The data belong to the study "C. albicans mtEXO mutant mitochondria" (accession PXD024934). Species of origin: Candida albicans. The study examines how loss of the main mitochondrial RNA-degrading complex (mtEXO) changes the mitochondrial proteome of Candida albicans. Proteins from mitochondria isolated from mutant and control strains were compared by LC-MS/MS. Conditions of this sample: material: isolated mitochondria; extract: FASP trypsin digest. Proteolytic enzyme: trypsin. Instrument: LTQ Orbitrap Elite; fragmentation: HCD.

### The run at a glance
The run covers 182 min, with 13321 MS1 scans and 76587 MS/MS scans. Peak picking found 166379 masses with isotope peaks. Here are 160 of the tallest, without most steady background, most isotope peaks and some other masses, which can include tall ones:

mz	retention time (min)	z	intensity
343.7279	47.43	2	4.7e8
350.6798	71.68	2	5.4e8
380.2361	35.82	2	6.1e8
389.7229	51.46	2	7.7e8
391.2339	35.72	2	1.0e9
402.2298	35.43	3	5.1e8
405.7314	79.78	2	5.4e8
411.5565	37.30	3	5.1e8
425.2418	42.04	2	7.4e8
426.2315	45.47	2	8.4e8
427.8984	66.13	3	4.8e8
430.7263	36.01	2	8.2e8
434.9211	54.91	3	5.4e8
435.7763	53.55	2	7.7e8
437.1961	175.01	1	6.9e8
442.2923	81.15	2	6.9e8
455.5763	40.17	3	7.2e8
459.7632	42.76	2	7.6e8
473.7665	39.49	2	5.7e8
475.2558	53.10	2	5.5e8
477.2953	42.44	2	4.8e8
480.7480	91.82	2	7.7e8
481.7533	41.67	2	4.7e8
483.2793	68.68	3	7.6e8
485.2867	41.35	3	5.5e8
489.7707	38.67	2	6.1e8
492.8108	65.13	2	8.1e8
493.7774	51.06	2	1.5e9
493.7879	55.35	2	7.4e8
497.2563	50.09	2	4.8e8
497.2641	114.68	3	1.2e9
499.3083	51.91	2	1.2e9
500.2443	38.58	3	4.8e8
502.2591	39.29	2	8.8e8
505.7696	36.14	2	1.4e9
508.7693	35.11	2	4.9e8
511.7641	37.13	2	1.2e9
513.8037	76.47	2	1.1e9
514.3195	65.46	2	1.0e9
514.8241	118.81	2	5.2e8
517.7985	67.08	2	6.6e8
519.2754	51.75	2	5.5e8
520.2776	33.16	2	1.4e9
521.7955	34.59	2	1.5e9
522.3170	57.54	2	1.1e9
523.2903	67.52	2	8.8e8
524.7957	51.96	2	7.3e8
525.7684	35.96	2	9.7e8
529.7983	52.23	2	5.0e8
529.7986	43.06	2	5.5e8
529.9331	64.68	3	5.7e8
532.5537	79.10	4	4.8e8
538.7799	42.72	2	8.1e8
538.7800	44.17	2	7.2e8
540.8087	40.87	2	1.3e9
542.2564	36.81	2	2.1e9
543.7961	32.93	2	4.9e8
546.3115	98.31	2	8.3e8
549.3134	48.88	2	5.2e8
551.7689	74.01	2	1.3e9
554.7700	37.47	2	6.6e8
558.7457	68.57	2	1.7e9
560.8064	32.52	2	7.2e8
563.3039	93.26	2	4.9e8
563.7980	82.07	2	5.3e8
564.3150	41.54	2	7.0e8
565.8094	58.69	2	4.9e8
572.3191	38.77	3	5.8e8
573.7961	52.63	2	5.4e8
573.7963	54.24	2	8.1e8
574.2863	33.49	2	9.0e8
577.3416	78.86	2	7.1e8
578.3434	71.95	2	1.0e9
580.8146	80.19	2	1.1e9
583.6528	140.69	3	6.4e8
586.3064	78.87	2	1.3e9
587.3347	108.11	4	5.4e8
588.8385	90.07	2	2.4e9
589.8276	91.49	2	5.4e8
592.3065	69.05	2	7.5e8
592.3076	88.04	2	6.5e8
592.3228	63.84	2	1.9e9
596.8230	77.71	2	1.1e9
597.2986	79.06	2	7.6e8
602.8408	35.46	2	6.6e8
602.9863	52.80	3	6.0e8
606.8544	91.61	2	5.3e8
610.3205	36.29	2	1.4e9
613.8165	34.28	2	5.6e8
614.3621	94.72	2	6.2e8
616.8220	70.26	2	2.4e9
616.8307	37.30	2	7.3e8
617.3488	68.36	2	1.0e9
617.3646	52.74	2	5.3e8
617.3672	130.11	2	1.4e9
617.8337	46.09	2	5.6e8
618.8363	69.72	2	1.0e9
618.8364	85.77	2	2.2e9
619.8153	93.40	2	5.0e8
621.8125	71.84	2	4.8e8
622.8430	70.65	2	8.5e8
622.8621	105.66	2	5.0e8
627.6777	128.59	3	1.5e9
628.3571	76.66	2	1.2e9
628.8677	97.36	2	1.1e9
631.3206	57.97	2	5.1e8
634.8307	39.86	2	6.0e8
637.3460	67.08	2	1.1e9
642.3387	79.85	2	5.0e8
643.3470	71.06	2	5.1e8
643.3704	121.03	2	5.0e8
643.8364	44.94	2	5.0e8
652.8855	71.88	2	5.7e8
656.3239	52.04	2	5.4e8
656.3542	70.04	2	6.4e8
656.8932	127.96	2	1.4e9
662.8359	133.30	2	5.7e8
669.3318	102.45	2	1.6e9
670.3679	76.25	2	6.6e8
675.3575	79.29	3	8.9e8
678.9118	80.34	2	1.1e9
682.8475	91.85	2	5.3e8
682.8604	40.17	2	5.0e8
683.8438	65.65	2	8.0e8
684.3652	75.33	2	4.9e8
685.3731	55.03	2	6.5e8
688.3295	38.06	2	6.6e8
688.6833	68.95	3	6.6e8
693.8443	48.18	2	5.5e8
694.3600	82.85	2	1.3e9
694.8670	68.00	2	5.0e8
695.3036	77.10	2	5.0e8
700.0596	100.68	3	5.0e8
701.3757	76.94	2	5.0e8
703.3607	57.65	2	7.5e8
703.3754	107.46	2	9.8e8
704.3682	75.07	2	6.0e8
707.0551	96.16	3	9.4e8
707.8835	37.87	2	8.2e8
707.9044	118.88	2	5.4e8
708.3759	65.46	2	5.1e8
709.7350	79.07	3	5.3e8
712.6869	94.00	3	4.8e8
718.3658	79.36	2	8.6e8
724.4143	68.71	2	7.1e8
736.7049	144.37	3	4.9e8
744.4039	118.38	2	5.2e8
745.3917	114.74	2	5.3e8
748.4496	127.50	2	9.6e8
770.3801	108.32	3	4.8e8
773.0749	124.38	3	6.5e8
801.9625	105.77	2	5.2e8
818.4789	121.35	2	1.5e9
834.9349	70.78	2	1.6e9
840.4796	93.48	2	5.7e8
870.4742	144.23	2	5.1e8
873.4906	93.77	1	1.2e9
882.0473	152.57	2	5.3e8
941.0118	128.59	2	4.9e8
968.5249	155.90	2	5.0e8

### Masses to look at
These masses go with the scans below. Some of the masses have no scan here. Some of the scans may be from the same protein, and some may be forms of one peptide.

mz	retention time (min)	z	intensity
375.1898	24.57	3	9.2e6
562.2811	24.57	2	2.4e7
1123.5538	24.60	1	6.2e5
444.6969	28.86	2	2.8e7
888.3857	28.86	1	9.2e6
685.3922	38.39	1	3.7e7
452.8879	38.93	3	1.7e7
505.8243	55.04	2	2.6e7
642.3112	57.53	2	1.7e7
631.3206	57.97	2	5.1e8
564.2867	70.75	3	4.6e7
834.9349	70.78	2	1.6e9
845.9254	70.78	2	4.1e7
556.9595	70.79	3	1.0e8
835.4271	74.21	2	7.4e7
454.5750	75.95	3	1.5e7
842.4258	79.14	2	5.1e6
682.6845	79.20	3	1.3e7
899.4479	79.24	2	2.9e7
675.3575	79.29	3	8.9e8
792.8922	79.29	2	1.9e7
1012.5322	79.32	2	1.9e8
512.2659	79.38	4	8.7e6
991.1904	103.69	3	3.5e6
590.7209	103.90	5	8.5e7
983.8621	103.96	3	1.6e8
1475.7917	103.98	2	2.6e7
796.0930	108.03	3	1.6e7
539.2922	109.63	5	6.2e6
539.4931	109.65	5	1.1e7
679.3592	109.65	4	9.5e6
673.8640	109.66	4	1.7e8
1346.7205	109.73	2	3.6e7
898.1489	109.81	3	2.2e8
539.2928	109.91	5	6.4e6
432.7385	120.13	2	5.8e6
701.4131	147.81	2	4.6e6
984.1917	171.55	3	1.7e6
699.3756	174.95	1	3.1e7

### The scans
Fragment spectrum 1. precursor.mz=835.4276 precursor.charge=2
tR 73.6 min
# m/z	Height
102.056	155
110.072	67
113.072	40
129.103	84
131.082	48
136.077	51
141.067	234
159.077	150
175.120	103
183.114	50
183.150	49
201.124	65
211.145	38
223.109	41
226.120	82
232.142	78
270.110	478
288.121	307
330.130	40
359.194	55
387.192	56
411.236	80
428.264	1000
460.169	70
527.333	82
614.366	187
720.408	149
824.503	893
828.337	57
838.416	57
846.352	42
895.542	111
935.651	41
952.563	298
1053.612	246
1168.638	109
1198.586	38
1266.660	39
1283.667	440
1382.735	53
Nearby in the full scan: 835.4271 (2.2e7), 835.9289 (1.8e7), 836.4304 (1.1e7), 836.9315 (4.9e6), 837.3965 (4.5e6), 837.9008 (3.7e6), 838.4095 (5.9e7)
Match: GTEVN(deam)DTGAPISVPVGR - 99%
Peak identities: 102.056 = immonium E, 131.082 = a2, 141.067 = b2-18, 159.077 = b2, 175.120 = y1, 183.114 = internal IS-18, 183.150 = internal PI-28, 201.124 = internal IS, 211.145 = internal PI, 226.120 = internal GAP, 232.142 = y2, 270.110 = b3-18, 288.121 = b3, 330.130 = internal VN(deam)D, 359.194 = a4, 387.192 = b4, 411.236 = y4-17, 428.264 = y4, 527.333 = y5, 614.366 = y6, 824.503 = y8, 828.337 = b9-18, 846.352 = b9, 895.542 = y9, 952.563 = y10, 1053.612 = y11, 1168.638 = y12, 1283.667 = y13, 1382.735 = y14

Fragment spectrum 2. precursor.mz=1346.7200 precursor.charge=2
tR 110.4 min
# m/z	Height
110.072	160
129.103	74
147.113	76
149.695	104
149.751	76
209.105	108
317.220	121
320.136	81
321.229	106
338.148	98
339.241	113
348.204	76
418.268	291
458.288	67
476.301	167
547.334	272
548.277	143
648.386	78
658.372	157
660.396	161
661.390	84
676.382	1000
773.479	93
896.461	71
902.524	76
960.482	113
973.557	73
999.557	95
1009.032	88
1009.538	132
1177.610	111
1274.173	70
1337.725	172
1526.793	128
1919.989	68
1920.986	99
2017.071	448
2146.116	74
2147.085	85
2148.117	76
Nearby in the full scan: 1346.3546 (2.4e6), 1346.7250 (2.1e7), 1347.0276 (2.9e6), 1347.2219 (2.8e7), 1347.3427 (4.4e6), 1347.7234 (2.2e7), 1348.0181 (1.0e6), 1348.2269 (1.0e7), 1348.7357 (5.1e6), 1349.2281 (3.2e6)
Match: KPIHAEPPSFVEQSTAAEILETGIK - 99%
Peak identities: 110.072 = immonium H, 129.103 = y1-18, 147.113 = y1, 209.105 = internal HA, 317.220 = y3, 320.136 = internal HAE-18, 321.229 = b3-18, 338.148 = internal HAE, 339.241 = b3, 348.204 = internal PIH, 418.268 = y4, 458.288 = b4-18, 476.301 = b4, 547.334 = b5, 648.386 = a6, 658.372 = b6-18, 660.396 = y6, 676.382 = b6, 773.479 = y7, 902.524 = y8, 960.482 = b18^2, 973.557 = y9, 1009.032 = y19^2, 1009.538 = y19^2 13C, 1177.610 = y22^2, 1337.725 = precursor-18^2, 1919.989 = y18, 1920.986 = y18 13C, 2017.071 = y19, 2146.116 = b20

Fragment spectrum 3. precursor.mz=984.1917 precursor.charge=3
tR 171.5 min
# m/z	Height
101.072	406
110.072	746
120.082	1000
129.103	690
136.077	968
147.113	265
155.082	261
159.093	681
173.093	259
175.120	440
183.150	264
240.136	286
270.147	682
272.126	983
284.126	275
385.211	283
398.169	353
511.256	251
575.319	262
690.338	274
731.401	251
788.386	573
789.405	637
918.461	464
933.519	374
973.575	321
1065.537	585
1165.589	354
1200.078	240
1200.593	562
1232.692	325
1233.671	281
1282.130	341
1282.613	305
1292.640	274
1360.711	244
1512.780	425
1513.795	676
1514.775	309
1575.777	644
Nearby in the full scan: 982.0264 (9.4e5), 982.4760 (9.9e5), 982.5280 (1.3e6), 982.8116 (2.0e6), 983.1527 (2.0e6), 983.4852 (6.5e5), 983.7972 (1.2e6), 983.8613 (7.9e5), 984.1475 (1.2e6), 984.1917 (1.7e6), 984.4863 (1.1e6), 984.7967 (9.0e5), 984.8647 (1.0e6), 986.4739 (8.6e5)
Match: EKKPIHAEPPSFVEQSTAAEILETGIK as its M+1 isotope - 30% or EKKPIHAEPPSFVEQ(deam)STAAEILETGIK - 10%
Peak identities (top candidate): 101.072 = immonium Q, 110.072 = immonium H, 120.082 = immonium F, 129.103 = y1-18, 147.113 = y1, 240.136 = b2-18, 933.519 = b8, 973.575 = y9, 1232.692 = y12, 1360.711 = y13

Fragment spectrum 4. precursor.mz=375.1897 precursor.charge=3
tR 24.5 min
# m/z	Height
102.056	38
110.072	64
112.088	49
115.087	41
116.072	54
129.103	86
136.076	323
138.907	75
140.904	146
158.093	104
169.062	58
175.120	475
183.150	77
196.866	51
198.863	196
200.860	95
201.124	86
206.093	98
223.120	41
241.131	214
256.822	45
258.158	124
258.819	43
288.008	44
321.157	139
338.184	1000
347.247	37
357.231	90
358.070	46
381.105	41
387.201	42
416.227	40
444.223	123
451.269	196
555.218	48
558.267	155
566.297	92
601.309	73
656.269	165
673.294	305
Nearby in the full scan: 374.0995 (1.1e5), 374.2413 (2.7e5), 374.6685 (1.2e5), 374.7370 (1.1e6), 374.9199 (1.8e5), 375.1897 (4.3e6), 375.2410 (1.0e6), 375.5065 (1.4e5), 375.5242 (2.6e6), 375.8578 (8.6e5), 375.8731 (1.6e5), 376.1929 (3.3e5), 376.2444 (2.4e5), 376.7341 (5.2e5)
Match: TREGNDLYR - 99%
Peak identities: 102.056 = immonium E, 112.088 = immonium R-17, 136.076 = immonium Y, 158.093 = y1-17, 175.120 = y1, 241.131 = b2-17, 258.158 = b2, 321.157 = y2-17, 338.184 = y2, 387.201 = b3, 416.227 = a4, 444.223 = b4, 451.269 = y3, 558.267 = b5, 566.297 = y4, 656.269 = b6-17, 673.294 = b6

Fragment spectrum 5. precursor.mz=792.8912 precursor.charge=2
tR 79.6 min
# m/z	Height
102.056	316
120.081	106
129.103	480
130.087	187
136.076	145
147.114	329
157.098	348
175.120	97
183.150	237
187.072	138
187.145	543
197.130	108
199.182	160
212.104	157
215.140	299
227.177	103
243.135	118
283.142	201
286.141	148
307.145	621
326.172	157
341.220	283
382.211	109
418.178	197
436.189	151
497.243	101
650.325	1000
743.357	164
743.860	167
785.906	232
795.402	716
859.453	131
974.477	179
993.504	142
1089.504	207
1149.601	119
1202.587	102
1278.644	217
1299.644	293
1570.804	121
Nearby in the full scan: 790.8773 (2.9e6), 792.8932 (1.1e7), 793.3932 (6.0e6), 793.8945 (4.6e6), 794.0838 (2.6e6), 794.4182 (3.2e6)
Match: VGEPIDDRGPIEC(cam)K - 99%
Peak identities: 102.056 = immonium E, 129.103 = a2, 130.087 = y1-17, 147.114 = y1, 157.098 = b2, 187.072 = internal GE, 215.140 = internal IE-28, 243.135 = internal IE, 286.141 = b3, 307.145 = y2, 326.172 = internal PID, 418.178 = y3-18, 436.189 = y3, 650.325 = y11^2, 743.357 = y13^2, 743.860 = y13^2 13C, 859.453 = y7, 974.477 = y8, 1089.504 = y9, 1149.601 = b11, 1202.587 = y10, 1278.644 = b12, 1299.644 = y11

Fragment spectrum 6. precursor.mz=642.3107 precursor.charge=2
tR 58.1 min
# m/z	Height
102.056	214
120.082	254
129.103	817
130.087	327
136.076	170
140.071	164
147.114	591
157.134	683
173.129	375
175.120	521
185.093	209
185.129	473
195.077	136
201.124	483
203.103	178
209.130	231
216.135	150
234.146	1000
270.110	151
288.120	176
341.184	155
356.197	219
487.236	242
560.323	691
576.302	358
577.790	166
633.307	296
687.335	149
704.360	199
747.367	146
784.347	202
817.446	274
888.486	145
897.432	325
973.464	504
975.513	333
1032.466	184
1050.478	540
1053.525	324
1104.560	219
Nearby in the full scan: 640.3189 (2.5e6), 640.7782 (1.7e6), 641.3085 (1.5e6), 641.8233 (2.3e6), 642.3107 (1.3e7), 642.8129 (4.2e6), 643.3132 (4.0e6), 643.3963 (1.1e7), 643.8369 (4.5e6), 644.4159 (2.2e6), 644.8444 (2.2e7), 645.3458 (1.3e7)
Match: ETGVINLEGDSK with a sodium ion in place of a proton (+21.982 Da); the site is not settled - 90%
Peak identities: 102.056 = a1, 129.103 = y1-18, 130.087 = y1-17, 147.114 = y1, 203.103 = a2, 216.135 = y2-18, 234.146 = y2, 270.110 = b3-18, 288.120 = b3, 577.790 = y11^2, 633.307 = precursor-18^2, 784.347 = y7, 897.432 = y8, 1032.466 = b10-18, 1050.478 = b10, 1053.525 = y10

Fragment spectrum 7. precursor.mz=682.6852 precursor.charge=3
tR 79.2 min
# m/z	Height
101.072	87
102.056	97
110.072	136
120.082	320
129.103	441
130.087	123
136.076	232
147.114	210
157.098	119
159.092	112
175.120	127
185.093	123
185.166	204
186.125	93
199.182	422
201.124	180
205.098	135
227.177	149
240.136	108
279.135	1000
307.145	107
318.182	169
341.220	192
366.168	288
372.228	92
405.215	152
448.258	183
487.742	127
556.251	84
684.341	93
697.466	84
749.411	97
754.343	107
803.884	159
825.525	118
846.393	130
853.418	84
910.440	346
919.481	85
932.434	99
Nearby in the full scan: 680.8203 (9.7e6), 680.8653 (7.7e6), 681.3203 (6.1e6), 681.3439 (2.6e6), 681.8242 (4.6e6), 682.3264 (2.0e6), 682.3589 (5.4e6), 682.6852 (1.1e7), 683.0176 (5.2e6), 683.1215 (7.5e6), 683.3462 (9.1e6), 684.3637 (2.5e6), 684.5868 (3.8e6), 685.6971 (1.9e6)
Match: IINVVGEPIDDRGPIEC(cam)K + a sodium ion in place of a proton (+21.982 Da) (site open) - 40%
Peak identities: 102.056 = immonium E, 129.103 = y1-18, 130.087 = y1-17, 147.114 = y1, 199.182 = a2, 227.177 = b2, 307.145 = y2, 341.220 = b3, 487.742 = y8^2, 556.251 = y9^2, 754.343 = y13^2, 803.884 = y14^2, 853.418 = y15^2, 910.440 = y16^2

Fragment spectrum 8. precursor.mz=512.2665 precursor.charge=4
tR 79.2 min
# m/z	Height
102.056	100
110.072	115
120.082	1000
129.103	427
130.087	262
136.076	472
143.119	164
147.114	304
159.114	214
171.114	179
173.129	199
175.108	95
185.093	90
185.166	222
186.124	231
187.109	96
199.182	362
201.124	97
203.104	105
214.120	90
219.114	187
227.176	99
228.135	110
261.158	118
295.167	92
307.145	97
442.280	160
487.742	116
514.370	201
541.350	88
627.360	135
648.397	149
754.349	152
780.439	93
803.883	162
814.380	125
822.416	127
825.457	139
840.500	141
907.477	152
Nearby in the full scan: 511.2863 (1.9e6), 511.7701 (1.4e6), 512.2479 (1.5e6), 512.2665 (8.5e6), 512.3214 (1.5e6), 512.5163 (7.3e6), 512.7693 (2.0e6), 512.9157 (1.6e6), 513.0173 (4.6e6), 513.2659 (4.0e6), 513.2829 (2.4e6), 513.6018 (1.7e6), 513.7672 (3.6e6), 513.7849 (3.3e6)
Match: IINVVGEPIDDRGPIEC(cam)K with a sodium ion in place of a proton (+21.982 Da); the site is not settled - 40%
Peak identities: 102.056 = immonium E, 129.103 = y1-18, 130.087 = y1-17, 147.114 = y1, 199.182 = a2, 227.176 = b2, 307.145 = y2, 487.742 = y8^2, 754.349 = y13^2, 803.883 = y14^2

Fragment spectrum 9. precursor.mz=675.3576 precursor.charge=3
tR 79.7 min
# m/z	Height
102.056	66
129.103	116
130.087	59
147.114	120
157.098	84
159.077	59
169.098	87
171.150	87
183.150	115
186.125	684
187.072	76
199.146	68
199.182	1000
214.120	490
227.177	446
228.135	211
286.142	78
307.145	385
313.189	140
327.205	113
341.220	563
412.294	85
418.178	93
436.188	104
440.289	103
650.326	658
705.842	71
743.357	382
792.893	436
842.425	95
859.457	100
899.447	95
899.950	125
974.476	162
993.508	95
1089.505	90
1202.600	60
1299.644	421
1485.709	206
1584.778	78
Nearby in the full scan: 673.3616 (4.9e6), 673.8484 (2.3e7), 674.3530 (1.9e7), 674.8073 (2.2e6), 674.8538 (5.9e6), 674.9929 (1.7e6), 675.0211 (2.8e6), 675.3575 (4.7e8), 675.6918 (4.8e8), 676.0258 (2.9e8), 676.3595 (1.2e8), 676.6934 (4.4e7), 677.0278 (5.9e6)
Against scan 5, this peptide measures about 439.28 Da heavier. The two peak together, so the shorter may have broken off the longer in the ion source. The peaks in common include scan 5's y3, y7, y8, y9, y10, y11, y11^2 and y13^2.
Match: IINVVGEPIDDRGPIEC(cam)K - 99%
Peak identities: 102.056 = immonium E, 129.103 = y1-18, 130.087 = y1-17, 147.114 = y1, 157.098 = internal VG, 159.077 = internal GE-28, 171.150 = internal VV-28, 186.125 = internal NV-28, 187.072 = internal GE, 199.146 = internal VV, 199.182 = a2, 214.120 = internal NV, 227.177 = b2, 228.135 = internal IN, 286.142 = internal VGE, 307.145 = y2, 313.189 = internal NVV, 327.205 = internal INV, 341.220 = b3, 412.294 = a4, 418.178 = y3-18, 436.188 = y3, 440.289 = b4, 650.326 = y11^2, 705.842 = y12-18^2, 743.357 = y13^2, 792.893 = y14^2, 842.425 = y15^2, 859.457 = y7, 899.447 = y16^2, 899.950 = y16^2 13C, 974.476 = y8, 1089.505 = y9, 1202.600 = y10, 1299.644 = y11, 1485.709 = y13, 1584.778 = y14

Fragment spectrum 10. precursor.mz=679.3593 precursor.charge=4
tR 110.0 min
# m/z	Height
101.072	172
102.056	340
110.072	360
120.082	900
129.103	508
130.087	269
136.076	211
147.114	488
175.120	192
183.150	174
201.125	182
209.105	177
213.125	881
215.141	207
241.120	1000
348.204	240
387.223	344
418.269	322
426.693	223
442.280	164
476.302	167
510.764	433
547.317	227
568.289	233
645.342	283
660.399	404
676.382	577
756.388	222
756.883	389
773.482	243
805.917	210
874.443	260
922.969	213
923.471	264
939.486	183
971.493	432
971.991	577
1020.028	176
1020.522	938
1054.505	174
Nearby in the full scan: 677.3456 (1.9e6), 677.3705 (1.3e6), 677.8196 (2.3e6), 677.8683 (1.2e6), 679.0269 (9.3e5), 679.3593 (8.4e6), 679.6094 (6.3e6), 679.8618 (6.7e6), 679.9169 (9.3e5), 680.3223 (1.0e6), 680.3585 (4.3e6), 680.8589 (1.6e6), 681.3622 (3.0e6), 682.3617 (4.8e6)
Match: KPIHAEPPSFVEQSTAAEILETGIK plus a sodium ion in place of a proton (+21.982 Da), site not determined - 40%
Peak identities: 101.072 = immonium Q, 102.056 = immonium E, 110.072 = immonium H, 120.082 = immonium F, 129.103 = y1-18, 130.087 = y1-17, 147.114 = y1, 201.125 = y4-17^2, 209.105 = internal HA, 348.204 = internal PIH, 387.223 = b7^2, 418.269 = y4, 476.302 = b4, 547.317 = y5, 645.342 = internal PIHAEP, 660.399 = y6, 676.382 = b6, 756.388 = y14^2, 756.883 = y14^2 13C, 773.482 = y7, 805.917 = y15^2, 922.969 = y17^2, 923.471 = y17^2 13C, 971.493 = y18^2, 971.991 = y18^2 13C, 1020.028 = y19^2

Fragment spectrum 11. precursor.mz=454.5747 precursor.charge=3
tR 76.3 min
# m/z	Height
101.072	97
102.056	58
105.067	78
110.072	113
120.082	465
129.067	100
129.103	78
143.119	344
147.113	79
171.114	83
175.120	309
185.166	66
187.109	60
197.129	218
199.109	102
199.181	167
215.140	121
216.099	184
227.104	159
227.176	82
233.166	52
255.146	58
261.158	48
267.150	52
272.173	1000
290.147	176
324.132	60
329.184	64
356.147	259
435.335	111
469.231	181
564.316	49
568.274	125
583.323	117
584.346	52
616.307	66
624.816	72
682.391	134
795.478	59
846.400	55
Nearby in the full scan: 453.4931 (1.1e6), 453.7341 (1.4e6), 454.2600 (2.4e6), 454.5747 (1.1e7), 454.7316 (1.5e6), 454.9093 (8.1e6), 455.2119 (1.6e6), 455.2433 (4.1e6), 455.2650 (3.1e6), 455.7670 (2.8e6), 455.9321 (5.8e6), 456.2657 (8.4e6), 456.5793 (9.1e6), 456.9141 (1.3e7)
Match: IINVVGEPIDDR + a sodium ion in place of a proton (+21.982 Da) (site open) - 40%
Peak identities: 175.120 = y1, 199.181 = a2, 227.176 = b2, 290.147 = y2, 568.274 = y10^2, 616.307 = y11-17^2, 624.816 = y11^2

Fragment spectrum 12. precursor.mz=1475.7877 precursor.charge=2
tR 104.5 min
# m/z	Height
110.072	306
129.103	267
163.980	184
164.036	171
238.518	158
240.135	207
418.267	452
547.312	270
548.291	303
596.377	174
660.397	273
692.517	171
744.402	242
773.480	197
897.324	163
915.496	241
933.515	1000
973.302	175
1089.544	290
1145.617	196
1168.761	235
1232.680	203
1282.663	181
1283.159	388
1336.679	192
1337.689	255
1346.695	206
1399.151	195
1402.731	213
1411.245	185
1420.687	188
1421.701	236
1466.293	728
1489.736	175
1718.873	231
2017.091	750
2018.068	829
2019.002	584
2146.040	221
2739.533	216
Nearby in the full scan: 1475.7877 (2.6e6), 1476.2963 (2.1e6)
Against scan 2, the neutral mass is about 258.14 Da heavier. Recurring here: scan 2's y4, y6 and y7. Moved by the same mass, divided by the ion's charge: that scan's b18^2 to 1089.544 (b20^2 here).
Match: EKKPIHAEPPSFVEQ(deam)STAAEILETGIK - 85%
Peak identities: 110.072 = immonium H, 129.103 = y1-18, 240.135 = b2-18, 418.267 = y4, 547.312 = y5, 596.377 = b5, 660.397 = y6, 773.480 = y7, 915.496 = b8-18, 933.515 = b8, 1089.544 = b20^2, 1232.680 = y12, 1283.159 = y24^2, 1337.689 = b25-17^2, 1402.731 = b26^2, 1411.245 = y26^2, 1718.873 = b15, 2018.068 = y19

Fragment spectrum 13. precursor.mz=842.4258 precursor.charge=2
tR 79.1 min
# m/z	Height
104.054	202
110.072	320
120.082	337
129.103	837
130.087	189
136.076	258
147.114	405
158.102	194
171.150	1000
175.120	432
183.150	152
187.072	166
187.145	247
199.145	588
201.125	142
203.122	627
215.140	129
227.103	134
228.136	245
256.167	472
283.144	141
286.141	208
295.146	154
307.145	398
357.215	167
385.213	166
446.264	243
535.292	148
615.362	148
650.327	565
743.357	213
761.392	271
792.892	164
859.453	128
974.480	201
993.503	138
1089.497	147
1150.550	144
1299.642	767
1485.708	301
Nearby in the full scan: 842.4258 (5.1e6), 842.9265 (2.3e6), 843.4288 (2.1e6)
Against scan 5, the neutral mass is about 99.07 Da heavier. Recurring here: that scan's y1, y2, y7, y8, y9, y11, y11^2 and y13^2. Moved by the same mass: scan 5's b2 to 256.167 (b3 here), b3 to 385.213 (b4 here).
Match: VVGEPIDDRGPIEC(cam)K - 99%
Peak identities: 129.103 = y1-18, 130.087 = y1-17, 147.114 = y1, 171.150 = a2, 187.072 = internal GE, 199.145 = b2, 227.103 = internal EP, 256.167 = b3, 286.141 = internal VGE, 307.145 = y2, 357.215 = a4, 385.213 = b4, 650.327 = y11^2, 743.357 = y13^2, 792.892 = y14^2, 859.453 = y7, 974.480 = y8, 1089.497 = y9, 1299.642 = y11, 1485.708 = y13

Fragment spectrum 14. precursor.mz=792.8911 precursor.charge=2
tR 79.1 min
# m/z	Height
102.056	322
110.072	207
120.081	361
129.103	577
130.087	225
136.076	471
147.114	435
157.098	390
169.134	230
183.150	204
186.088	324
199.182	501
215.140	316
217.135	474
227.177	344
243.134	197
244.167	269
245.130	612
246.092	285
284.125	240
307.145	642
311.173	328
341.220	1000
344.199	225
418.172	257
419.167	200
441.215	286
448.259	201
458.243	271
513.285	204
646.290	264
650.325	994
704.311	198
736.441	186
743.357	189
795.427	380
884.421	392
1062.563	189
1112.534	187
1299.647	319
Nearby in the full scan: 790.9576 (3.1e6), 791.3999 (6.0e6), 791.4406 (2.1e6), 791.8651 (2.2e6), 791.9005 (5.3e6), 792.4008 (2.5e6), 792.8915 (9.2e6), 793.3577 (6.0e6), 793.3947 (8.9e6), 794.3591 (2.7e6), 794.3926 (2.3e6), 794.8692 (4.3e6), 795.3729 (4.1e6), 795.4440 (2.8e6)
The same precursor as scan 5. Recurring here: scan 5's b2, y1, y2, y11, y11^2 and y13^2.
Match: VGEPIDDRGPIEC(cam)K - 85%
Peak identities: 102.056 = immonium E, 129.103 = a2, 130.087 = y1-17, 147.114 = y1, 157.098 = b2, 284.125 = internal GEP, 307.145 = y2, 650.325 = y11^2, 743.357 = y13^2, 1299.647 = y11

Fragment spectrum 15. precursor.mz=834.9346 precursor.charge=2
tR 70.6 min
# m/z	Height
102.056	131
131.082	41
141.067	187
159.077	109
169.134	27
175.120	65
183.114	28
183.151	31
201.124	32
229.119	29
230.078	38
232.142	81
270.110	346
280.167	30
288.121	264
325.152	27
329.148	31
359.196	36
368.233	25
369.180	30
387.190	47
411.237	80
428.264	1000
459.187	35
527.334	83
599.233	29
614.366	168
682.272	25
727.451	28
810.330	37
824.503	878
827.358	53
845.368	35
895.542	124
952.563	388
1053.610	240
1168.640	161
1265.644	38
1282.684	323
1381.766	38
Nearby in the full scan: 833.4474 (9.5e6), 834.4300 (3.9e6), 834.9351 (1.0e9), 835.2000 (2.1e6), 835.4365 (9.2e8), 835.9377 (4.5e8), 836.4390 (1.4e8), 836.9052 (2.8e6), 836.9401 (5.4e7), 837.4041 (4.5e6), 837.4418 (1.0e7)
Relative to scan 1, this peptide measures about 0.99 Da lighter. Shared peaks include scan 1's y4, y5, y6, y8, y9, y10, y11 and y12. Shifted by that mass: that scan's b9 to 845.368, y13 to 1282.684.
Match: GTEVNDTGAPISVPVGR - 99%
Peak identities: 102.056 = immonium E, 131.082 = a2, 141.067 = b2-18, 159.077 = b2, 175.120 = y1, 183.114 = internal IS-18, 201.124 = internal IS, 229.119 = internal EV, 230.078 = internal ND, 232.142 = y2, 270.110 = b3-18, 288.121 = b3, 329.148 = internal VND, 359.196 = a4, 369.180 = b4-18, 387.190 = b4, 411.237 = y4-17, 428.264 = y4, 527.334 = y5, 599.233 = b6-17, 614.366 = y6, 727.451 = y7, 824.503 = y8, 827.358 = b9-18, 845.368 = b9, 895.542 = y9, 952.563 = y10, 1053.610 = y11, 1168.640 = y12, 1282.684 = y13

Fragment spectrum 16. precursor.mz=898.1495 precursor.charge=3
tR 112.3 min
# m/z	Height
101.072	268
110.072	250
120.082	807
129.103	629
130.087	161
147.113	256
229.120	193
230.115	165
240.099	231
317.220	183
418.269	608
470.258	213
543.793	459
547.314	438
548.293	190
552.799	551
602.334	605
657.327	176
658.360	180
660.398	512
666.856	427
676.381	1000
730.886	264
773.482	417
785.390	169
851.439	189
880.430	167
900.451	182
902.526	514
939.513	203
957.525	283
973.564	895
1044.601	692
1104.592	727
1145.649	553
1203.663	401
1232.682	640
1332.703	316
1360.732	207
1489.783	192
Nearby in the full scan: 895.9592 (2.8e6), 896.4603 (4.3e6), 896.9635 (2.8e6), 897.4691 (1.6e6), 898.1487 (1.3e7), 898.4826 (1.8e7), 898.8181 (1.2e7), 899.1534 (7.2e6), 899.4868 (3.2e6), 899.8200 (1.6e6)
Same neutral mass as scan 2, in a different charge state, but 2 min later. Recurring here: scan 2's b6, y1, y3, y4, y6, y7, y8 and y9.
Match: KPIHAEPPSFVEQSTAAEILETGIK - 99%
Peak identities: 101.072 = immonium Q, 110.072 = immonium H, 120.082 = immonium F, 129.103 = y1-18, 130.087 = y1-17, 147.113 = y1, 229.120 = internal VE, 317.220 = y3, 418.269 = y4, 470.258 = b9-18^2, 543.793 = b10-18^2, 547.314 = y5, 552.799 = b10^2, 602.334 = b11^2, 657.327 = internal PPSFVE, 660.398 = y6, 666.856 = b12^2, 676.381 = b6, 730.886 = b13^2, 773.482 = y7, 851.439 = b16-18^2, 902.526 = y8, 939.513 = b9-18, 957.525 = b9, 973.564 = y9, 1044.601 = y10, 1104.592 = b10, 1145.649 = y11, 1203.663 = b11, 1232.682 = y12, 1332.703 = b12, 1360.732 = y13, 1489.783 = y14

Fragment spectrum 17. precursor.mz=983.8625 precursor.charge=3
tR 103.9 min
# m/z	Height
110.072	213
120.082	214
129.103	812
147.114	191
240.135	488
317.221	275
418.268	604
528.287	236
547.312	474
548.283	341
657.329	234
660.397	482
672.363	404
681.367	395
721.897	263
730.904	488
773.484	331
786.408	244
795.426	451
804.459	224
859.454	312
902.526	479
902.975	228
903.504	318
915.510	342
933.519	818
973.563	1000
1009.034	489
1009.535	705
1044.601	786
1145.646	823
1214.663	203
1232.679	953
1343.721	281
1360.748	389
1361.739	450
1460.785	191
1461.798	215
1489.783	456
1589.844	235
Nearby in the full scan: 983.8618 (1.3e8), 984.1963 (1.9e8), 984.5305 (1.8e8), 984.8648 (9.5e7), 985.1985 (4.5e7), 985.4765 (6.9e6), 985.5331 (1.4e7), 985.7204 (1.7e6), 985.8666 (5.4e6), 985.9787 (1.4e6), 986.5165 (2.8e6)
Compared with scan 12, the neutral mass is about 1.00 Da lighter. Recurring here: that scan's b8, y4, y5, y6, y7 and y12.
Match: EKKPIHAEPPSFVEQSTAAEILETGIK - 99%
Peak identities: 110.072 = immonium H, 120.082 = immonium F, 129.103 = y1-18, 147.114 = y1, 240.135 = b2-18, 317.221 = y3, 418.268 = y4, 528.287 = internal PPSFV, 547.312 = y5, 548.283 = internal PIHAE, 657.329 = internal PPSFVE, 660.397 = y6, 672.363 = b12-18^2, 681.367 = b12^2, 721.897 = b13-18^2, 730.904 = b13^2, 773.484 = y7, 795.426 = b14^2, 859.454 = b15^2, 902.526 = y8, 902.975 = b16^2, 915.510 = b8-18, 933.519 = b8, 973.563 = y9, 1009.034 = y19^2, 1009.535 = y19^2 13C, 1044.601 = y10, 1145.646 = y11, 1214.663 = b11, 1232.679 = y12, 1343.721 = b12-18, 1360.748 = y13, 1361.739 = b12, 1489.783 = y14, 1589.844 = b14

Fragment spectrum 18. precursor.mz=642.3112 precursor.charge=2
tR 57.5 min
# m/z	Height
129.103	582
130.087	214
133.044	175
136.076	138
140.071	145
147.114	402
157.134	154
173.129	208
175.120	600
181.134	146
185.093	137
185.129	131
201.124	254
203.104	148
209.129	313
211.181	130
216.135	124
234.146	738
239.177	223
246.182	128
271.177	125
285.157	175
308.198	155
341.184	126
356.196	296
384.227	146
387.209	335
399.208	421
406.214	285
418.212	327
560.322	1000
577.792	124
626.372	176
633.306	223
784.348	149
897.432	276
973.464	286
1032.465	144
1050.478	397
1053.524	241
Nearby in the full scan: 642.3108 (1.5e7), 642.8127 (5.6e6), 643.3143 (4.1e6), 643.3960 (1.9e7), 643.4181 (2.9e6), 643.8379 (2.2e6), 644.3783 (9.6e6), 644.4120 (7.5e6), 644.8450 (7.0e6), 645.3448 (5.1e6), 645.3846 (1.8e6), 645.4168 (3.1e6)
The same precursor as scan 6. A modification may sit on another residue here, which would move the fragments between the two sites. Recurring here: that scan's b10, y1, y2, y7, y8, y10 and y11^2.
Match: ETGVINLEGDSK and a sodium ion in place of a proton (+21.982 Da), position not fixed by the fragments - 90%
Peak identities: 129.103 = y1-18, 130.087 = y1-17, 147.114 = y1, 203.104 = a2, 216.135 = y2-18, 234.146 = y2, 384.227 = internal GVIN, 577.792 = y11^2, 633.306 = precursor-18^2, 784.348 = y7, 897.432 = y8, 1032.465 = b10-18, 1050.478 = b10, 1053.524 = y10

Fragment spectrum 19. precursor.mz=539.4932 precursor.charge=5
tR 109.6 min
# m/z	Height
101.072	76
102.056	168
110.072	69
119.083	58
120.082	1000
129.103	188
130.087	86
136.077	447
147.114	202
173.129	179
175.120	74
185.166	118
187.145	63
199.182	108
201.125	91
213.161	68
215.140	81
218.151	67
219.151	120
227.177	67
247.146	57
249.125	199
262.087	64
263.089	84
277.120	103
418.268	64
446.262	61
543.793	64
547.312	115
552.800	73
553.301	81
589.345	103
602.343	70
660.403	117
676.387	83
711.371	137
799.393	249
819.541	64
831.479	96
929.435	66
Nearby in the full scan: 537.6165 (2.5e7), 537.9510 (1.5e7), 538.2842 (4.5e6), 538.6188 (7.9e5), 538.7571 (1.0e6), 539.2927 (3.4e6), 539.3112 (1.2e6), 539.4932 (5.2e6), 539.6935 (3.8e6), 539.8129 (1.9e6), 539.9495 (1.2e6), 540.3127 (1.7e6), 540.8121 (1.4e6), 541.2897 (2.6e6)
Match: KPIHAEPPSFVEQSTAAEILETGIK as its M+1 isotope - 90%
Peak identities: 101.072 = immonium Q, 102.056 = immonium E, 110.072 = immonium H, 120.082 = immonium F, 129.103 = y1-18, 130.087 = y1-17, 147.114 = y1, 201.125 = y4-17^2, 418.268 = y4, 543.793 = b10-18^2, 547.312 = y5, 552.800 = b10^2, 553.301 = b10^2 13C, 660.403 = y6, 676.387 = b6

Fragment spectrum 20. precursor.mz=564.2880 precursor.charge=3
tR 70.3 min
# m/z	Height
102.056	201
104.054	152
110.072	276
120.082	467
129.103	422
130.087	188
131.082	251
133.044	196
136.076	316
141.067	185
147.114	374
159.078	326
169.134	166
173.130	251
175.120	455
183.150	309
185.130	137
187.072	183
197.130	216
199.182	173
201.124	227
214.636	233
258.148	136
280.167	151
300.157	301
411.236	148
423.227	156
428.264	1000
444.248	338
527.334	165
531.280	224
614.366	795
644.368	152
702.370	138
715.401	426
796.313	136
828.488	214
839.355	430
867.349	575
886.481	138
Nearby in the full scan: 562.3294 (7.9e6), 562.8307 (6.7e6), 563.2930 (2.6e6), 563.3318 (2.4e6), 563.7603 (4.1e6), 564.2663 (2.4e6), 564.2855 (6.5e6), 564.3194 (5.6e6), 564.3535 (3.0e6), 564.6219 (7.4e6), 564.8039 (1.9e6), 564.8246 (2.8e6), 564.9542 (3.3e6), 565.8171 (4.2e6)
Relative to scan 15, the neutral mass is about 21.99 Da heavier. The peaks in common include that scan's b2, y1, y4, y5 and y6. Moved by the same mass: that scan's b9 to 867.349.
Match: GTEVNDTGAPISVPVGR, carrying a sodium ion in place of a proton (+21.982 Da) at an undetermined site - 90%
Peak identities: 102.056 = immonium E, 131.082 = a2, 141.067 = b2-18, 159.078 = b2, 175.120 = y1, 214.636 = y4^2, 411.236 = y4-17, 428.264 = y4, 527.334 = y5, 614.366 = y6, 702.370 = y14^2, 796.313 = b8, 839.355 = a9, 867.349 = b9

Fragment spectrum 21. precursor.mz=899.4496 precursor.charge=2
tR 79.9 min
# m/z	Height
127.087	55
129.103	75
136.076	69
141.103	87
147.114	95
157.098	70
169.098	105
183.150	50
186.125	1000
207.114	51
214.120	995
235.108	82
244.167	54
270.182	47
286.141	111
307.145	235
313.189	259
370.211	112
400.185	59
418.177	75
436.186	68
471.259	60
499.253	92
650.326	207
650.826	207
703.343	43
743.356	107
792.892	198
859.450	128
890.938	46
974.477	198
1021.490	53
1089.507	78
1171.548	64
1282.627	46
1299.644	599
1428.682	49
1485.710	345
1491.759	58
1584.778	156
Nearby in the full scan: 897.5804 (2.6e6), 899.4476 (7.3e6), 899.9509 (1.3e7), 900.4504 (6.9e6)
Relative to scan 13, this peptide measures about 114.05 Da heavier. Shared peaks include that scan's y7, y8, y9, y11, y11^2, y13, y13^2 and y14^2. Moved by the same mass: scan 13's b2 to 313.189 (b3 here), b3 to 370.211 (b4 here), b4 to 499.253 (b5 here).
Match: NVVGEPIDDRGPIEC(cam)K - 99%
Peak identities: 129.103 = y1-18, 147.114 = y1, 157.098 = internal VG, 186.125 = a2, 214.120 = b2, 286.141 = internal VGE, 307.145 = y2, 313.189 = b3, 370.211 = b4, 418.177 = y3-18, 436.186 = y3, 471.259 = a5, 499.253 = b5, 650.326 = y11^2, 650.826 = y11^2 13C, 703.343 = y6, 743.356 = y13^2, 792.892 = y14^2, 859.450 = y7, 890.938 = precursor-17^2, 974.477 = y8, 1089.507 = y9, 1282.627 = y11-17, 1299.644 = y11, 1428.682 = y12, 1485.710 = y13, 1491.759 = b14, 1584.778 = y14

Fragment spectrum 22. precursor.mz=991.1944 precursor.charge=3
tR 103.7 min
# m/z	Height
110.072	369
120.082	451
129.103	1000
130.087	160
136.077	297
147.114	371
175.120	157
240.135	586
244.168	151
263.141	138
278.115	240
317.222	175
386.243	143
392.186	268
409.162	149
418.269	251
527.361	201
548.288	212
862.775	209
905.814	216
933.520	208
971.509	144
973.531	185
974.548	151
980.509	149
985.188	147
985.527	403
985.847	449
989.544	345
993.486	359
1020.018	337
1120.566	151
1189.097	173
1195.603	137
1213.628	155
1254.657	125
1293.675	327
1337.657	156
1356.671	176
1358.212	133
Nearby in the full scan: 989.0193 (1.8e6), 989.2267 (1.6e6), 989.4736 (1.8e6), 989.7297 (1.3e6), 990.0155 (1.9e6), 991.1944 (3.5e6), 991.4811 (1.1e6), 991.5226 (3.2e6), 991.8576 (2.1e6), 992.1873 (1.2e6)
Match: EKKPIHAEPPSFVEQSTAAEILETGIK plus a sodium ion in place of a proton (+21.982 Da), site not determined - 40%
Peak identities: 110.072 = immonium H, 120.082 = immonium F, 129.103 = y1-18, 130.087 = y1-17, 147.114 = y1, 240.135 = b2-18, 317.222 = y3, 386.243 = b3, 418.269 = y4, 548.288 = internal PIHAE, 862.775 = y24^3, 933.520 = b8, 971.509 = y18^2, 985.188 = precursor-18^3, 985.527 = precursor-17^3, 1020.018 = y19^2, 1293.675 = y24^2, 1356.671 = b25^2

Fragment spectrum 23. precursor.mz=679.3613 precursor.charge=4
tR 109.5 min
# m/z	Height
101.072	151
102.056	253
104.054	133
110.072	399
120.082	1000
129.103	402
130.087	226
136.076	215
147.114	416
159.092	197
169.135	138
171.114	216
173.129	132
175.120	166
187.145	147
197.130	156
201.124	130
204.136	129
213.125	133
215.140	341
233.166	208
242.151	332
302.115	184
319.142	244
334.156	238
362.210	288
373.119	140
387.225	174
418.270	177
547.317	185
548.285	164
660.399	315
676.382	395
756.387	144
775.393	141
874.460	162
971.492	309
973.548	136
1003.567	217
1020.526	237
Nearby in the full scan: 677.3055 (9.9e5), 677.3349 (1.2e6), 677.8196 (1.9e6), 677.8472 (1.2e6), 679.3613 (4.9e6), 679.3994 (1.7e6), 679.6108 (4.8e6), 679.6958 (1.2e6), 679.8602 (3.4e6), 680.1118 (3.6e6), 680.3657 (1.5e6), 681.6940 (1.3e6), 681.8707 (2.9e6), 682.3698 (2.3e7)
Match: KPIHAEPPSFVEQSTAAEILETGIK, carrying a sodium ion in place of a proton (+21.982 Da) at an undetermined site - 40%
Peak identities: 101.072 = immonium Q, 102.056 = immonium E, 110.072 = immonium H, 120.082 = immonium F, 129.103 = y1-18, 130.087 = y1-17, 147.114 = y1, 171.114 = internal GI, 201.124 = y4-17^2, 387.225 = b7^2, 418.270 = y4, 547.317 = y5, 548.285 = internal PIHAE, 660.399 = y6, 676.382 = b6, 756.387 = y14^2, 971.492 = y18^2

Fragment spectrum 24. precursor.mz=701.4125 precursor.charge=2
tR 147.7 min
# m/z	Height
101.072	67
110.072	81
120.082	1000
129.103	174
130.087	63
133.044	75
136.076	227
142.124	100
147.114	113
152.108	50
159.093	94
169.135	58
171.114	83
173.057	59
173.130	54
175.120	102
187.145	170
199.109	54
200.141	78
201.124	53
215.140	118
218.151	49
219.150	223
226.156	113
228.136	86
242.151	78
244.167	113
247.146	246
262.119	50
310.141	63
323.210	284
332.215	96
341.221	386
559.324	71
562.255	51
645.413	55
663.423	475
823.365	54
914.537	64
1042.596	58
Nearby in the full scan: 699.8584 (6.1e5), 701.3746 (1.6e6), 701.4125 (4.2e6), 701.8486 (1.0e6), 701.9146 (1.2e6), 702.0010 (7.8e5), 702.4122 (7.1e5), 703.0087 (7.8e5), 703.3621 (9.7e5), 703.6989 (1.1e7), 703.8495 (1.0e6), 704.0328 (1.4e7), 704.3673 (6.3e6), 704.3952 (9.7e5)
Match: VFIQELINNIAK - 99%
Peak identities: 101.072 = immonium Q, 120.082 = immonium F, 129.103 = y1-18, 130.087 = y1-17, 147.114 = y1, 200.141 = y2-18, 201.124 = y2-17, 218.151 = y2, 219.150 = a2, 247.146 = b2, 341.221 = internal LIN, 559.324 = y5, 914.537 = y8, 1042.596 = y9

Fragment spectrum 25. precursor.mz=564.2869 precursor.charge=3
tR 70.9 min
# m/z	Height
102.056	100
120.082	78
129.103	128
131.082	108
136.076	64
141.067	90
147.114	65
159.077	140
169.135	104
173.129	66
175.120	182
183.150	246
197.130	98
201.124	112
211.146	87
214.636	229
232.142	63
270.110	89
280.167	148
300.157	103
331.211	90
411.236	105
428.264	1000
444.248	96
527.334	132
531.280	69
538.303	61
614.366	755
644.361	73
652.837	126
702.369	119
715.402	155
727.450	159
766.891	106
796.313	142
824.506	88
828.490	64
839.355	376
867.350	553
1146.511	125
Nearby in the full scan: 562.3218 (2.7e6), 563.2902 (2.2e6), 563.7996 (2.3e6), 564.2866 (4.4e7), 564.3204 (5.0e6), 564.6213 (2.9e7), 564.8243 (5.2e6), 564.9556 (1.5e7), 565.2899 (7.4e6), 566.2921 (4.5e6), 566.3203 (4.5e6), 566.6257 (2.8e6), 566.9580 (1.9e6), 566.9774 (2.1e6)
The same precursor as scan 20. The peaks in common include scan 20's b8, b9, y1, y4, y4^2, y5, y6 and y14^2.
Match: GTEVNDTGAPISVPVGR plus a sodium ion in place of a proton (+21.982 Da), site not determined - 90%
Peak identities: 102.056 = immonium E, 131.082 = a2, 141.067 = b2-18, 159.077 = b2, 169.135 = internal VP-28, 173.129 = internal IS-28, 175.120 = y1, 183.150 = internal PI-28, 197.130 = internal VP, 201.124 = internal IS, 211.146 = internal PI, 214.636 = y4^2, 232.142 = y2, 270.110 = b3-18, 331.211 = y3, 411.236 = y4-17, 428.264 = y4, 527.334 = y5, 614.366 = y6, 652.837 = y13^2, 702.369 = y14^2, 727.450 = y7, 766.891 = y15^2, 796.313 = b8, 824.506 = y8, 839.355 = a9, 867.350 = b9, 1146.511 = b12-18

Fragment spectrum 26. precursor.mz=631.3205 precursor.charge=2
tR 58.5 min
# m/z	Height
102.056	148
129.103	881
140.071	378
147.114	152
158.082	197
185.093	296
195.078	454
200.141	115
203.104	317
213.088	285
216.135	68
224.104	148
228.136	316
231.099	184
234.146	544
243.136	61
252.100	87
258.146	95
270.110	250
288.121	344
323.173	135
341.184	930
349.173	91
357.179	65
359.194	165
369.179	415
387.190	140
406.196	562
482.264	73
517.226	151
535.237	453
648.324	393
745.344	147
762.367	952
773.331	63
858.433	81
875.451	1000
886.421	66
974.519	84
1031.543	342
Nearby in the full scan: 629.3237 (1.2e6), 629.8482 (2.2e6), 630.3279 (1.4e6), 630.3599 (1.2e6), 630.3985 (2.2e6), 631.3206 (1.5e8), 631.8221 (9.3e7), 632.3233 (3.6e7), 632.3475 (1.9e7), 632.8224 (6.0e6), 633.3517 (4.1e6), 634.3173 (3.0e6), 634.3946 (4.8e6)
Compared with scan 6, this peptide measures about 21.98 Da lighter. Recurring here: scan 6's b3, y1 and y2. Moved by the same mass: that scan's y7 to 762.367, y8 to 875.451, y10 to 1031.543.
Match: ETGVINLEGDSK - 99%
Peak identities: 102.056 = a1, 129.103 = y1-18, 147.114 = y1, 200.141 = internal IN-28, 203.104 = a2, 213.088 = b2-18, 216.135 = y2-18, 228.136 = internal IN, 231.099 = b2, 234.146 = y2, 243.136 = internal LE, 258.146 = internal TGV, 270.110 = b3-18, 288.121 = b3, 349.173 = y3, 357.179 = internal NLE, 359.194 = a4, 369.179 = b4-18, 387.190 = b4, 406.196 = y4, 482.264 = b5-18, 517.226 = y5-18, 535.237 = y5, 648.324 = y6, 745.344 = y7-17, 762.367 = y7, 858.433 = y8-17, 875.451 = y8, 974.519 = y9, 1031.543 = y10

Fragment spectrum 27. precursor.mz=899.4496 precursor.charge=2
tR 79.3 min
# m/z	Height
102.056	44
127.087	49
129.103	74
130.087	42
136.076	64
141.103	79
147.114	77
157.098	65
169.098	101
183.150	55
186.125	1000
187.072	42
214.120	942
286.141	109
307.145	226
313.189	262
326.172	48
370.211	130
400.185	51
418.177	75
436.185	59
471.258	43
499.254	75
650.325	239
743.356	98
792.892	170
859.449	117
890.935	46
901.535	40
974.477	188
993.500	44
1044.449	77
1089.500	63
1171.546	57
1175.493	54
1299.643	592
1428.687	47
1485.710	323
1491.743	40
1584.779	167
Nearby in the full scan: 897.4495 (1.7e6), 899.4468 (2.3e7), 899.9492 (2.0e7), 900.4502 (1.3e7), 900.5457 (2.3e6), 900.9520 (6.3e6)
The same precursor as scan 21. Shared peaks include scan 21's y9, y11, y11^2, y12, y13, y13^2, y14 and y14^2.
Match: NVVGEPIDDRGPIEC(cam)K - 99%
Peak identities: 102.056 = immonium E, 129.103 = y1-18, 130.087 = y1-17, 147.114 = y1, 157.098 = internal VG, 186.125 = a2, 187.072 = internal GE, 214.120 = b2, 286.141 = internal VGE, 307.145 = y2, 313.189 = b3, 326.172 = internal PID, 370.211 = b4, 418.177 = y3-18, 436.185 = y3, 471.258 = a5, 499.254 = b5, 650.325 = y11^2, 743.356 = y13^2, 792.892 = y14^2, 859.449 = y7, 890.935 = precursor-17^2, 974.477 = y8, 1089.500 = y9, 1299.643 = y11, 1428.687 = y12, 1485.710 = y13, 1491.743 = b14, 1584.779 = y14

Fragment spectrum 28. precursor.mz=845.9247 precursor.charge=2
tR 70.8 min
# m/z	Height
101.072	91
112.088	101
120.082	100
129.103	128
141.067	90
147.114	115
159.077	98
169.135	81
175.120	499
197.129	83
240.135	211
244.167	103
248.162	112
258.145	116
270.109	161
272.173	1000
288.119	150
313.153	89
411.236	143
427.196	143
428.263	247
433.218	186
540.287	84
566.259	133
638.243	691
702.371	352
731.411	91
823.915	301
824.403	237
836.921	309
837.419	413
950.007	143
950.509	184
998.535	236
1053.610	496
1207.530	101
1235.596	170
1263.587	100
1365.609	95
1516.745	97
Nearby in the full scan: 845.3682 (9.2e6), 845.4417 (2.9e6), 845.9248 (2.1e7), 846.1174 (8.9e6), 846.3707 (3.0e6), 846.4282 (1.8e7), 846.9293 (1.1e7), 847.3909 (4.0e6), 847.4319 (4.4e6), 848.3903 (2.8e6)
Match: GTEVNDTGAPISVPVGR with a sodium ion in place of a proton (+21.982 Da); the site is not settled - 40%
Peak identities: 112.088 = immonium R-17, 141.067 = b2-18, 159.077 = b2, 169.135 = internal VP-28, 175.120 = y1, 197.129 = internal VP, 270.109 = b3-18, 288.119 = b3, 411.236 = y4-17, 428.263 = y4, 638.243 = b6, 702.371 = y14^2, 836.921 = precursor-18^2, 837.419 = precursor-17^2, 1053.610 = y11, 1235.596 = a13, 1263.587 = b13, 1516.745 = b16

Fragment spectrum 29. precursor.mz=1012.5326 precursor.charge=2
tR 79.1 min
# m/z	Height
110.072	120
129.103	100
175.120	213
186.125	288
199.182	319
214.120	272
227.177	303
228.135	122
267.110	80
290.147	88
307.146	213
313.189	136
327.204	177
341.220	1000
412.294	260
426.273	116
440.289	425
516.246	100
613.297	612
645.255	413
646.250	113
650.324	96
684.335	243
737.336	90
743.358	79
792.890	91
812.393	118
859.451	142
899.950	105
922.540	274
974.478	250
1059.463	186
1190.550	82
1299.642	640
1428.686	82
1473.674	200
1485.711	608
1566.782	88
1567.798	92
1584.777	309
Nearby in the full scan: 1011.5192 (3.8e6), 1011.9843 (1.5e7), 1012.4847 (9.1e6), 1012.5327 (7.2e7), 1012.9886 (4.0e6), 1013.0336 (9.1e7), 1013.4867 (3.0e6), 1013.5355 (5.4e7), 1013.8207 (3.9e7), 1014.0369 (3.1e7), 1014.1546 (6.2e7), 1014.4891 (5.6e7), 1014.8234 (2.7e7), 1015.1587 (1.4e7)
Same neutral mass as scan 9, in a different charge state. Shared peaks include that scan's y7, y8, y11, y11^2, y13, y13^2, y14 and y14^2.
Match: IINVVGEPIDDRGPIEC(cam)K - 99%
Peak identities: 129.103 = y1-18, 186.125 = internal NV-28, 199.182 = a2, 214.120 = internal NV, 227.177 = b2, 228.135 = internal IN, 307.146 = y2, 313.189 = internal NVV, 327.204 = internal INV, 341.220 = b3, 412.294 = a4, 426.273 = internal INVV, 440.289 = b4, 650.324 = y11^2, 743.358 = y13^2, 792.890 = y14^2, 859.451 = y7, 974.478 = y8, 1299.642 = y11, 1428.686 = y12, 1485.711 = y13, 1584.777 = y14

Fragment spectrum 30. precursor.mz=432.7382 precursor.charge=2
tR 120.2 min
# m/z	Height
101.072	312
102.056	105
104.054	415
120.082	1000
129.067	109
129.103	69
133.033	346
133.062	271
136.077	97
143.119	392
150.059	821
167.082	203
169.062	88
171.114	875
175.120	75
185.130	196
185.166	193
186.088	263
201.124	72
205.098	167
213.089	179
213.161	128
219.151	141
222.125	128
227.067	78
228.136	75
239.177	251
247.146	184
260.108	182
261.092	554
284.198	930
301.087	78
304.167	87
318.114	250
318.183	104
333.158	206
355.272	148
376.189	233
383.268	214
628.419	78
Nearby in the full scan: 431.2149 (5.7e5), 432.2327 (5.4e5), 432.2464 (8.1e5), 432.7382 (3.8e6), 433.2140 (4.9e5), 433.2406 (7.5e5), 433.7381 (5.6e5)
Match: VALVFGQM - 90%
Peak identities: 101.072 = immonium Q, 104.054 = immonium M, 120.082 = immonium F, 143.119 = a2, 150.059 = y1, 171.114 = b2, 185.130 = internal AL, 185.166 = internal LV-28, 186.088 = internal GQ, 205.098 = internal FG, 213.161 = internal LV, 219.151 = internal VF-28, 247.146 = internal VF, 260.108 = y2-18, 261.092 = y2-17, 284.198 = b3, 304.167 = internal VFG, 318.114 = y3-17, 333.158 = internal FGQ, 355.272 = a4, 383.268 = b4

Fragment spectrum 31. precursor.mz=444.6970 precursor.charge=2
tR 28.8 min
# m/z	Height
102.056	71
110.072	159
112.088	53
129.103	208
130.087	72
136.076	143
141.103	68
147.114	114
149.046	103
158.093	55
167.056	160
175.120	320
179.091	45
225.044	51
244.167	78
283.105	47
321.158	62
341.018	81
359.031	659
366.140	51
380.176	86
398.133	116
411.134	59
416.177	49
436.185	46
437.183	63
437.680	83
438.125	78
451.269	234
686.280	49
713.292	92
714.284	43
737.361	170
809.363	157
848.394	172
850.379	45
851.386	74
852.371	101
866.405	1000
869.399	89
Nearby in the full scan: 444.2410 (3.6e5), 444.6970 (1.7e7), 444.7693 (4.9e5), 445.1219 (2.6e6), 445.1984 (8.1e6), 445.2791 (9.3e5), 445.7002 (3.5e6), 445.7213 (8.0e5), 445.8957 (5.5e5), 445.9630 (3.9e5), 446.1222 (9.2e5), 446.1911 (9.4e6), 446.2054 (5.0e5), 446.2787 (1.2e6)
Relative to scan 4, this peptide measures about 235.17 Da lighter. Shared peaks include scan 4's y1 and y3. Moved by the same mass: that scan's b6 to 438.125 (b4 here).
Match: EGNDLYR and a sodium ion in place of a proton (+21.982 Da), position not fixed by the fragments - 90%
Peak identities: 112.088 = immonium R-17, 136.076 = immonium Y, 158.093 = y1-17, 175.120 = y1, 321.158 = y2-17, 436.185 = precursor-17^2, 438.125 = b4, 451.269 = y3, 737.361 = y6

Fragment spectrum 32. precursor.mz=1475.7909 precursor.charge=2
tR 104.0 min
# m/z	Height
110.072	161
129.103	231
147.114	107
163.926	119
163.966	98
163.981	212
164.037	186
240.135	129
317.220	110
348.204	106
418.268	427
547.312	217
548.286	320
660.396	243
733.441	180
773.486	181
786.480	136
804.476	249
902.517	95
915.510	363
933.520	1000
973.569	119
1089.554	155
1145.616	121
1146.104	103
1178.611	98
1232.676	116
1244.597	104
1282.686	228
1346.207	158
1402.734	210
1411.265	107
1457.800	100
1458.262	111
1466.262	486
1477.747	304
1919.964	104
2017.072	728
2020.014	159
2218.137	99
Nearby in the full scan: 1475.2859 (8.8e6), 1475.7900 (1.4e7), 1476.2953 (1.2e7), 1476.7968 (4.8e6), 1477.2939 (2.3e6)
Match: EKKPIHAEPPSFVEQSTAAEILETGIK as its M+1 isotope - 99%
Peak identities: 110.072 = immonium H, 129.103 = y1-18, 147.114 = y1, 240.135 = b2-18, 317.220 = y3, 348.204 = internal PIH, 418.268 = y4, 547.312 = y5, 548.286 = internal PIHAE, 660.396 = y6, 733.441 = b6, 773.486 = y7, 804.476 = b7, 902.517 = y8, 915.510 = b8-18, 933.520 = b8, 973.569 = y9, 1232.676 = y12, 1282.686 = y24^2, 2017.072 = y19

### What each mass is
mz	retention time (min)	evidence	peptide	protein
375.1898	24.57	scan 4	TREGNDLYR	ATP2
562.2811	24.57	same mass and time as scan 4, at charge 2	TREGNDLYR	ATP2
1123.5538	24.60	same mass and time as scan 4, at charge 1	TREGNDLYR	ATP2
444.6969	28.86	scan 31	EGNDLYR plus a sodium ion in place of a proton (+21.982 Da), site not determined	ATP2
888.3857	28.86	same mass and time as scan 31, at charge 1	EGNDLYR plus a sodium ion in place of a proton (+21.982 Da), site not determined	ATP2
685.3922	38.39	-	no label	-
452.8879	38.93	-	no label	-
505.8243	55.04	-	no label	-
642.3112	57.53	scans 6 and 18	ETGVINLEGDSK plus a sodium ion in place of a proton (+21.982 Da), site not determined	ATP2
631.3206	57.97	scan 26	ETGVINLEGDSK	ATP2
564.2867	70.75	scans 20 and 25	GTEVNDTGAPISVPVGR with a sodium ion in place of a proton (+21.982 Da) (unlocalised)	ATP2
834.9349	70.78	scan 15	GTEVNDTGAPISVPVGR	ATP2
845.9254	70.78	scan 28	GTEVNDTGAPISVPVGR + a sodium ion in place of a proton (+21.982 Da) (site open) (only a guess)	ATP2, if the peptide is right
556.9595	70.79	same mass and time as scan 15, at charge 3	GTEVNDTGAPISVPVGR	ATP2
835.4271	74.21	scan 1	GTEVN(deam)DTGAPISVPVGR	ATP2
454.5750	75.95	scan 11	IINVVGEPIDDR with a sodium ion in place of a proton (+21.982 Da); the site is not settled (only a guess)	ATP2, if the peptide is right
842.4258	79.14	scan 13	VVGEPIDDRGPIEC(cam)K	ATP2
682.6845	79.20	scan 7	IINVVGEPIDDRGPIEC(cam)K with a sodium ion in place of a proton (+21.982 Da); the site is not settled (only a guess)	ATP2, if the peptide is right
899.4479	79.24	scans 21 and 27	NVVGEPIDDRGPIEC(cam)K	ATP2
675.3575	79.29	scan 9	IINVVGEPIDDRGPIEC(cam)K	ATP2
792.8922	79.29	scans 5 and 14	VGEPIDDRGPIEC(cam)K	ATP2
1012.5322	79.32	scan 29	IINVVGEPIDDRGPIEC(cam)K	ATP2
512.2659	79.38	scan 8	IINVVGEPIDDRGPIEC(cam)K plus a sodium ion in place of a proton (+21.982 Da), site not determined (only a guess)	ATP2, if the peptide is right
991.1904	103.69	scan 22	EKKPIHAEPPSFVEQSTAAEILETGIK + a sodium ion in place of a proton (+21.982 Da) (site open) (only a guess)	ATP2, if the peptide is right
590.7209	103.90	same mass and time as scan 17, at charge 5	EKKPIHAEPPSFVEQSTAAEILETGIK	ATP2
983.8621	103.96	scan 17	EKKPIHAEPPSFVEQSTAAEILETGIK	ATP2
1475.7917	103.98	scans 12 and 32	EKKPIHAEPPSFVEQSTAAEILETGIK as its M+1 isotope	ATP2
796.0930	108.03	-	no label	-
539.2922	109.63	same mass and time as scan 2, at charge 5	KPIHAEPPSFVEQSTAAEILETGIK	ATP2
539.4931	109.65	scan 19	KPIHAEPPSFVEQSTAAEILETGIK as its M+1 isotope	ATP2
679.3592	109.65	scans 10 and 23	KPIHAEPPSFVEQSTAAEILETGIK plus a sodium ion in place of a proton (+21.982 Da), site not determined (only a guess)	ATP2, if the peptide is right
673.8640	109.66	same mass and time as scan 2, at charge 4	KPIHAEPPSFVEQSTAAEILETGIK	ATP2
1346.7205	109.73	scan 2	KPIHAEPPSFVEQSTAAEILETGIK	ATP2
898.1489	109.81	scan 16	KPIHAEPPSFVEQSTAAEILETGIK	ATP2
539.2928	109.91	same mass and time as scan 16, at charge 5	KPIHAEPPSFVEQSTAAEILETGIK	ATP2
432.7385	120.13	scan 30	VALVFGQM	ATP2
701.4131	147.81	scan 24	VFIQELINNIAK	ATP2
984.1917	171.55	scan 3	EKKPIHAEPPSFVEQSTAAEILETGIK as its M+1 isotope (only a guess)	ATP2, if the peptide is right
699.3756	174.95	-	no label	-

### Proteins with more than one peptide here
- Scans 1, 2, 4, 5, 6, 9, 12, 13, 14, 15, 16, 17, 18, 19, 20, 21, 24, 25, 26, 27, 29, 30, 31 and 32: 12 peptides of ATP synthase subunit beta (ATP2, A0A1D8PKZ9). These scans cover residues 99-115, 121-165, 191-202, 217-225 and 229-248 of its 504 residues. Scans 3, 7, 8, 10, 11, 22, 23 and 28 may belong here too.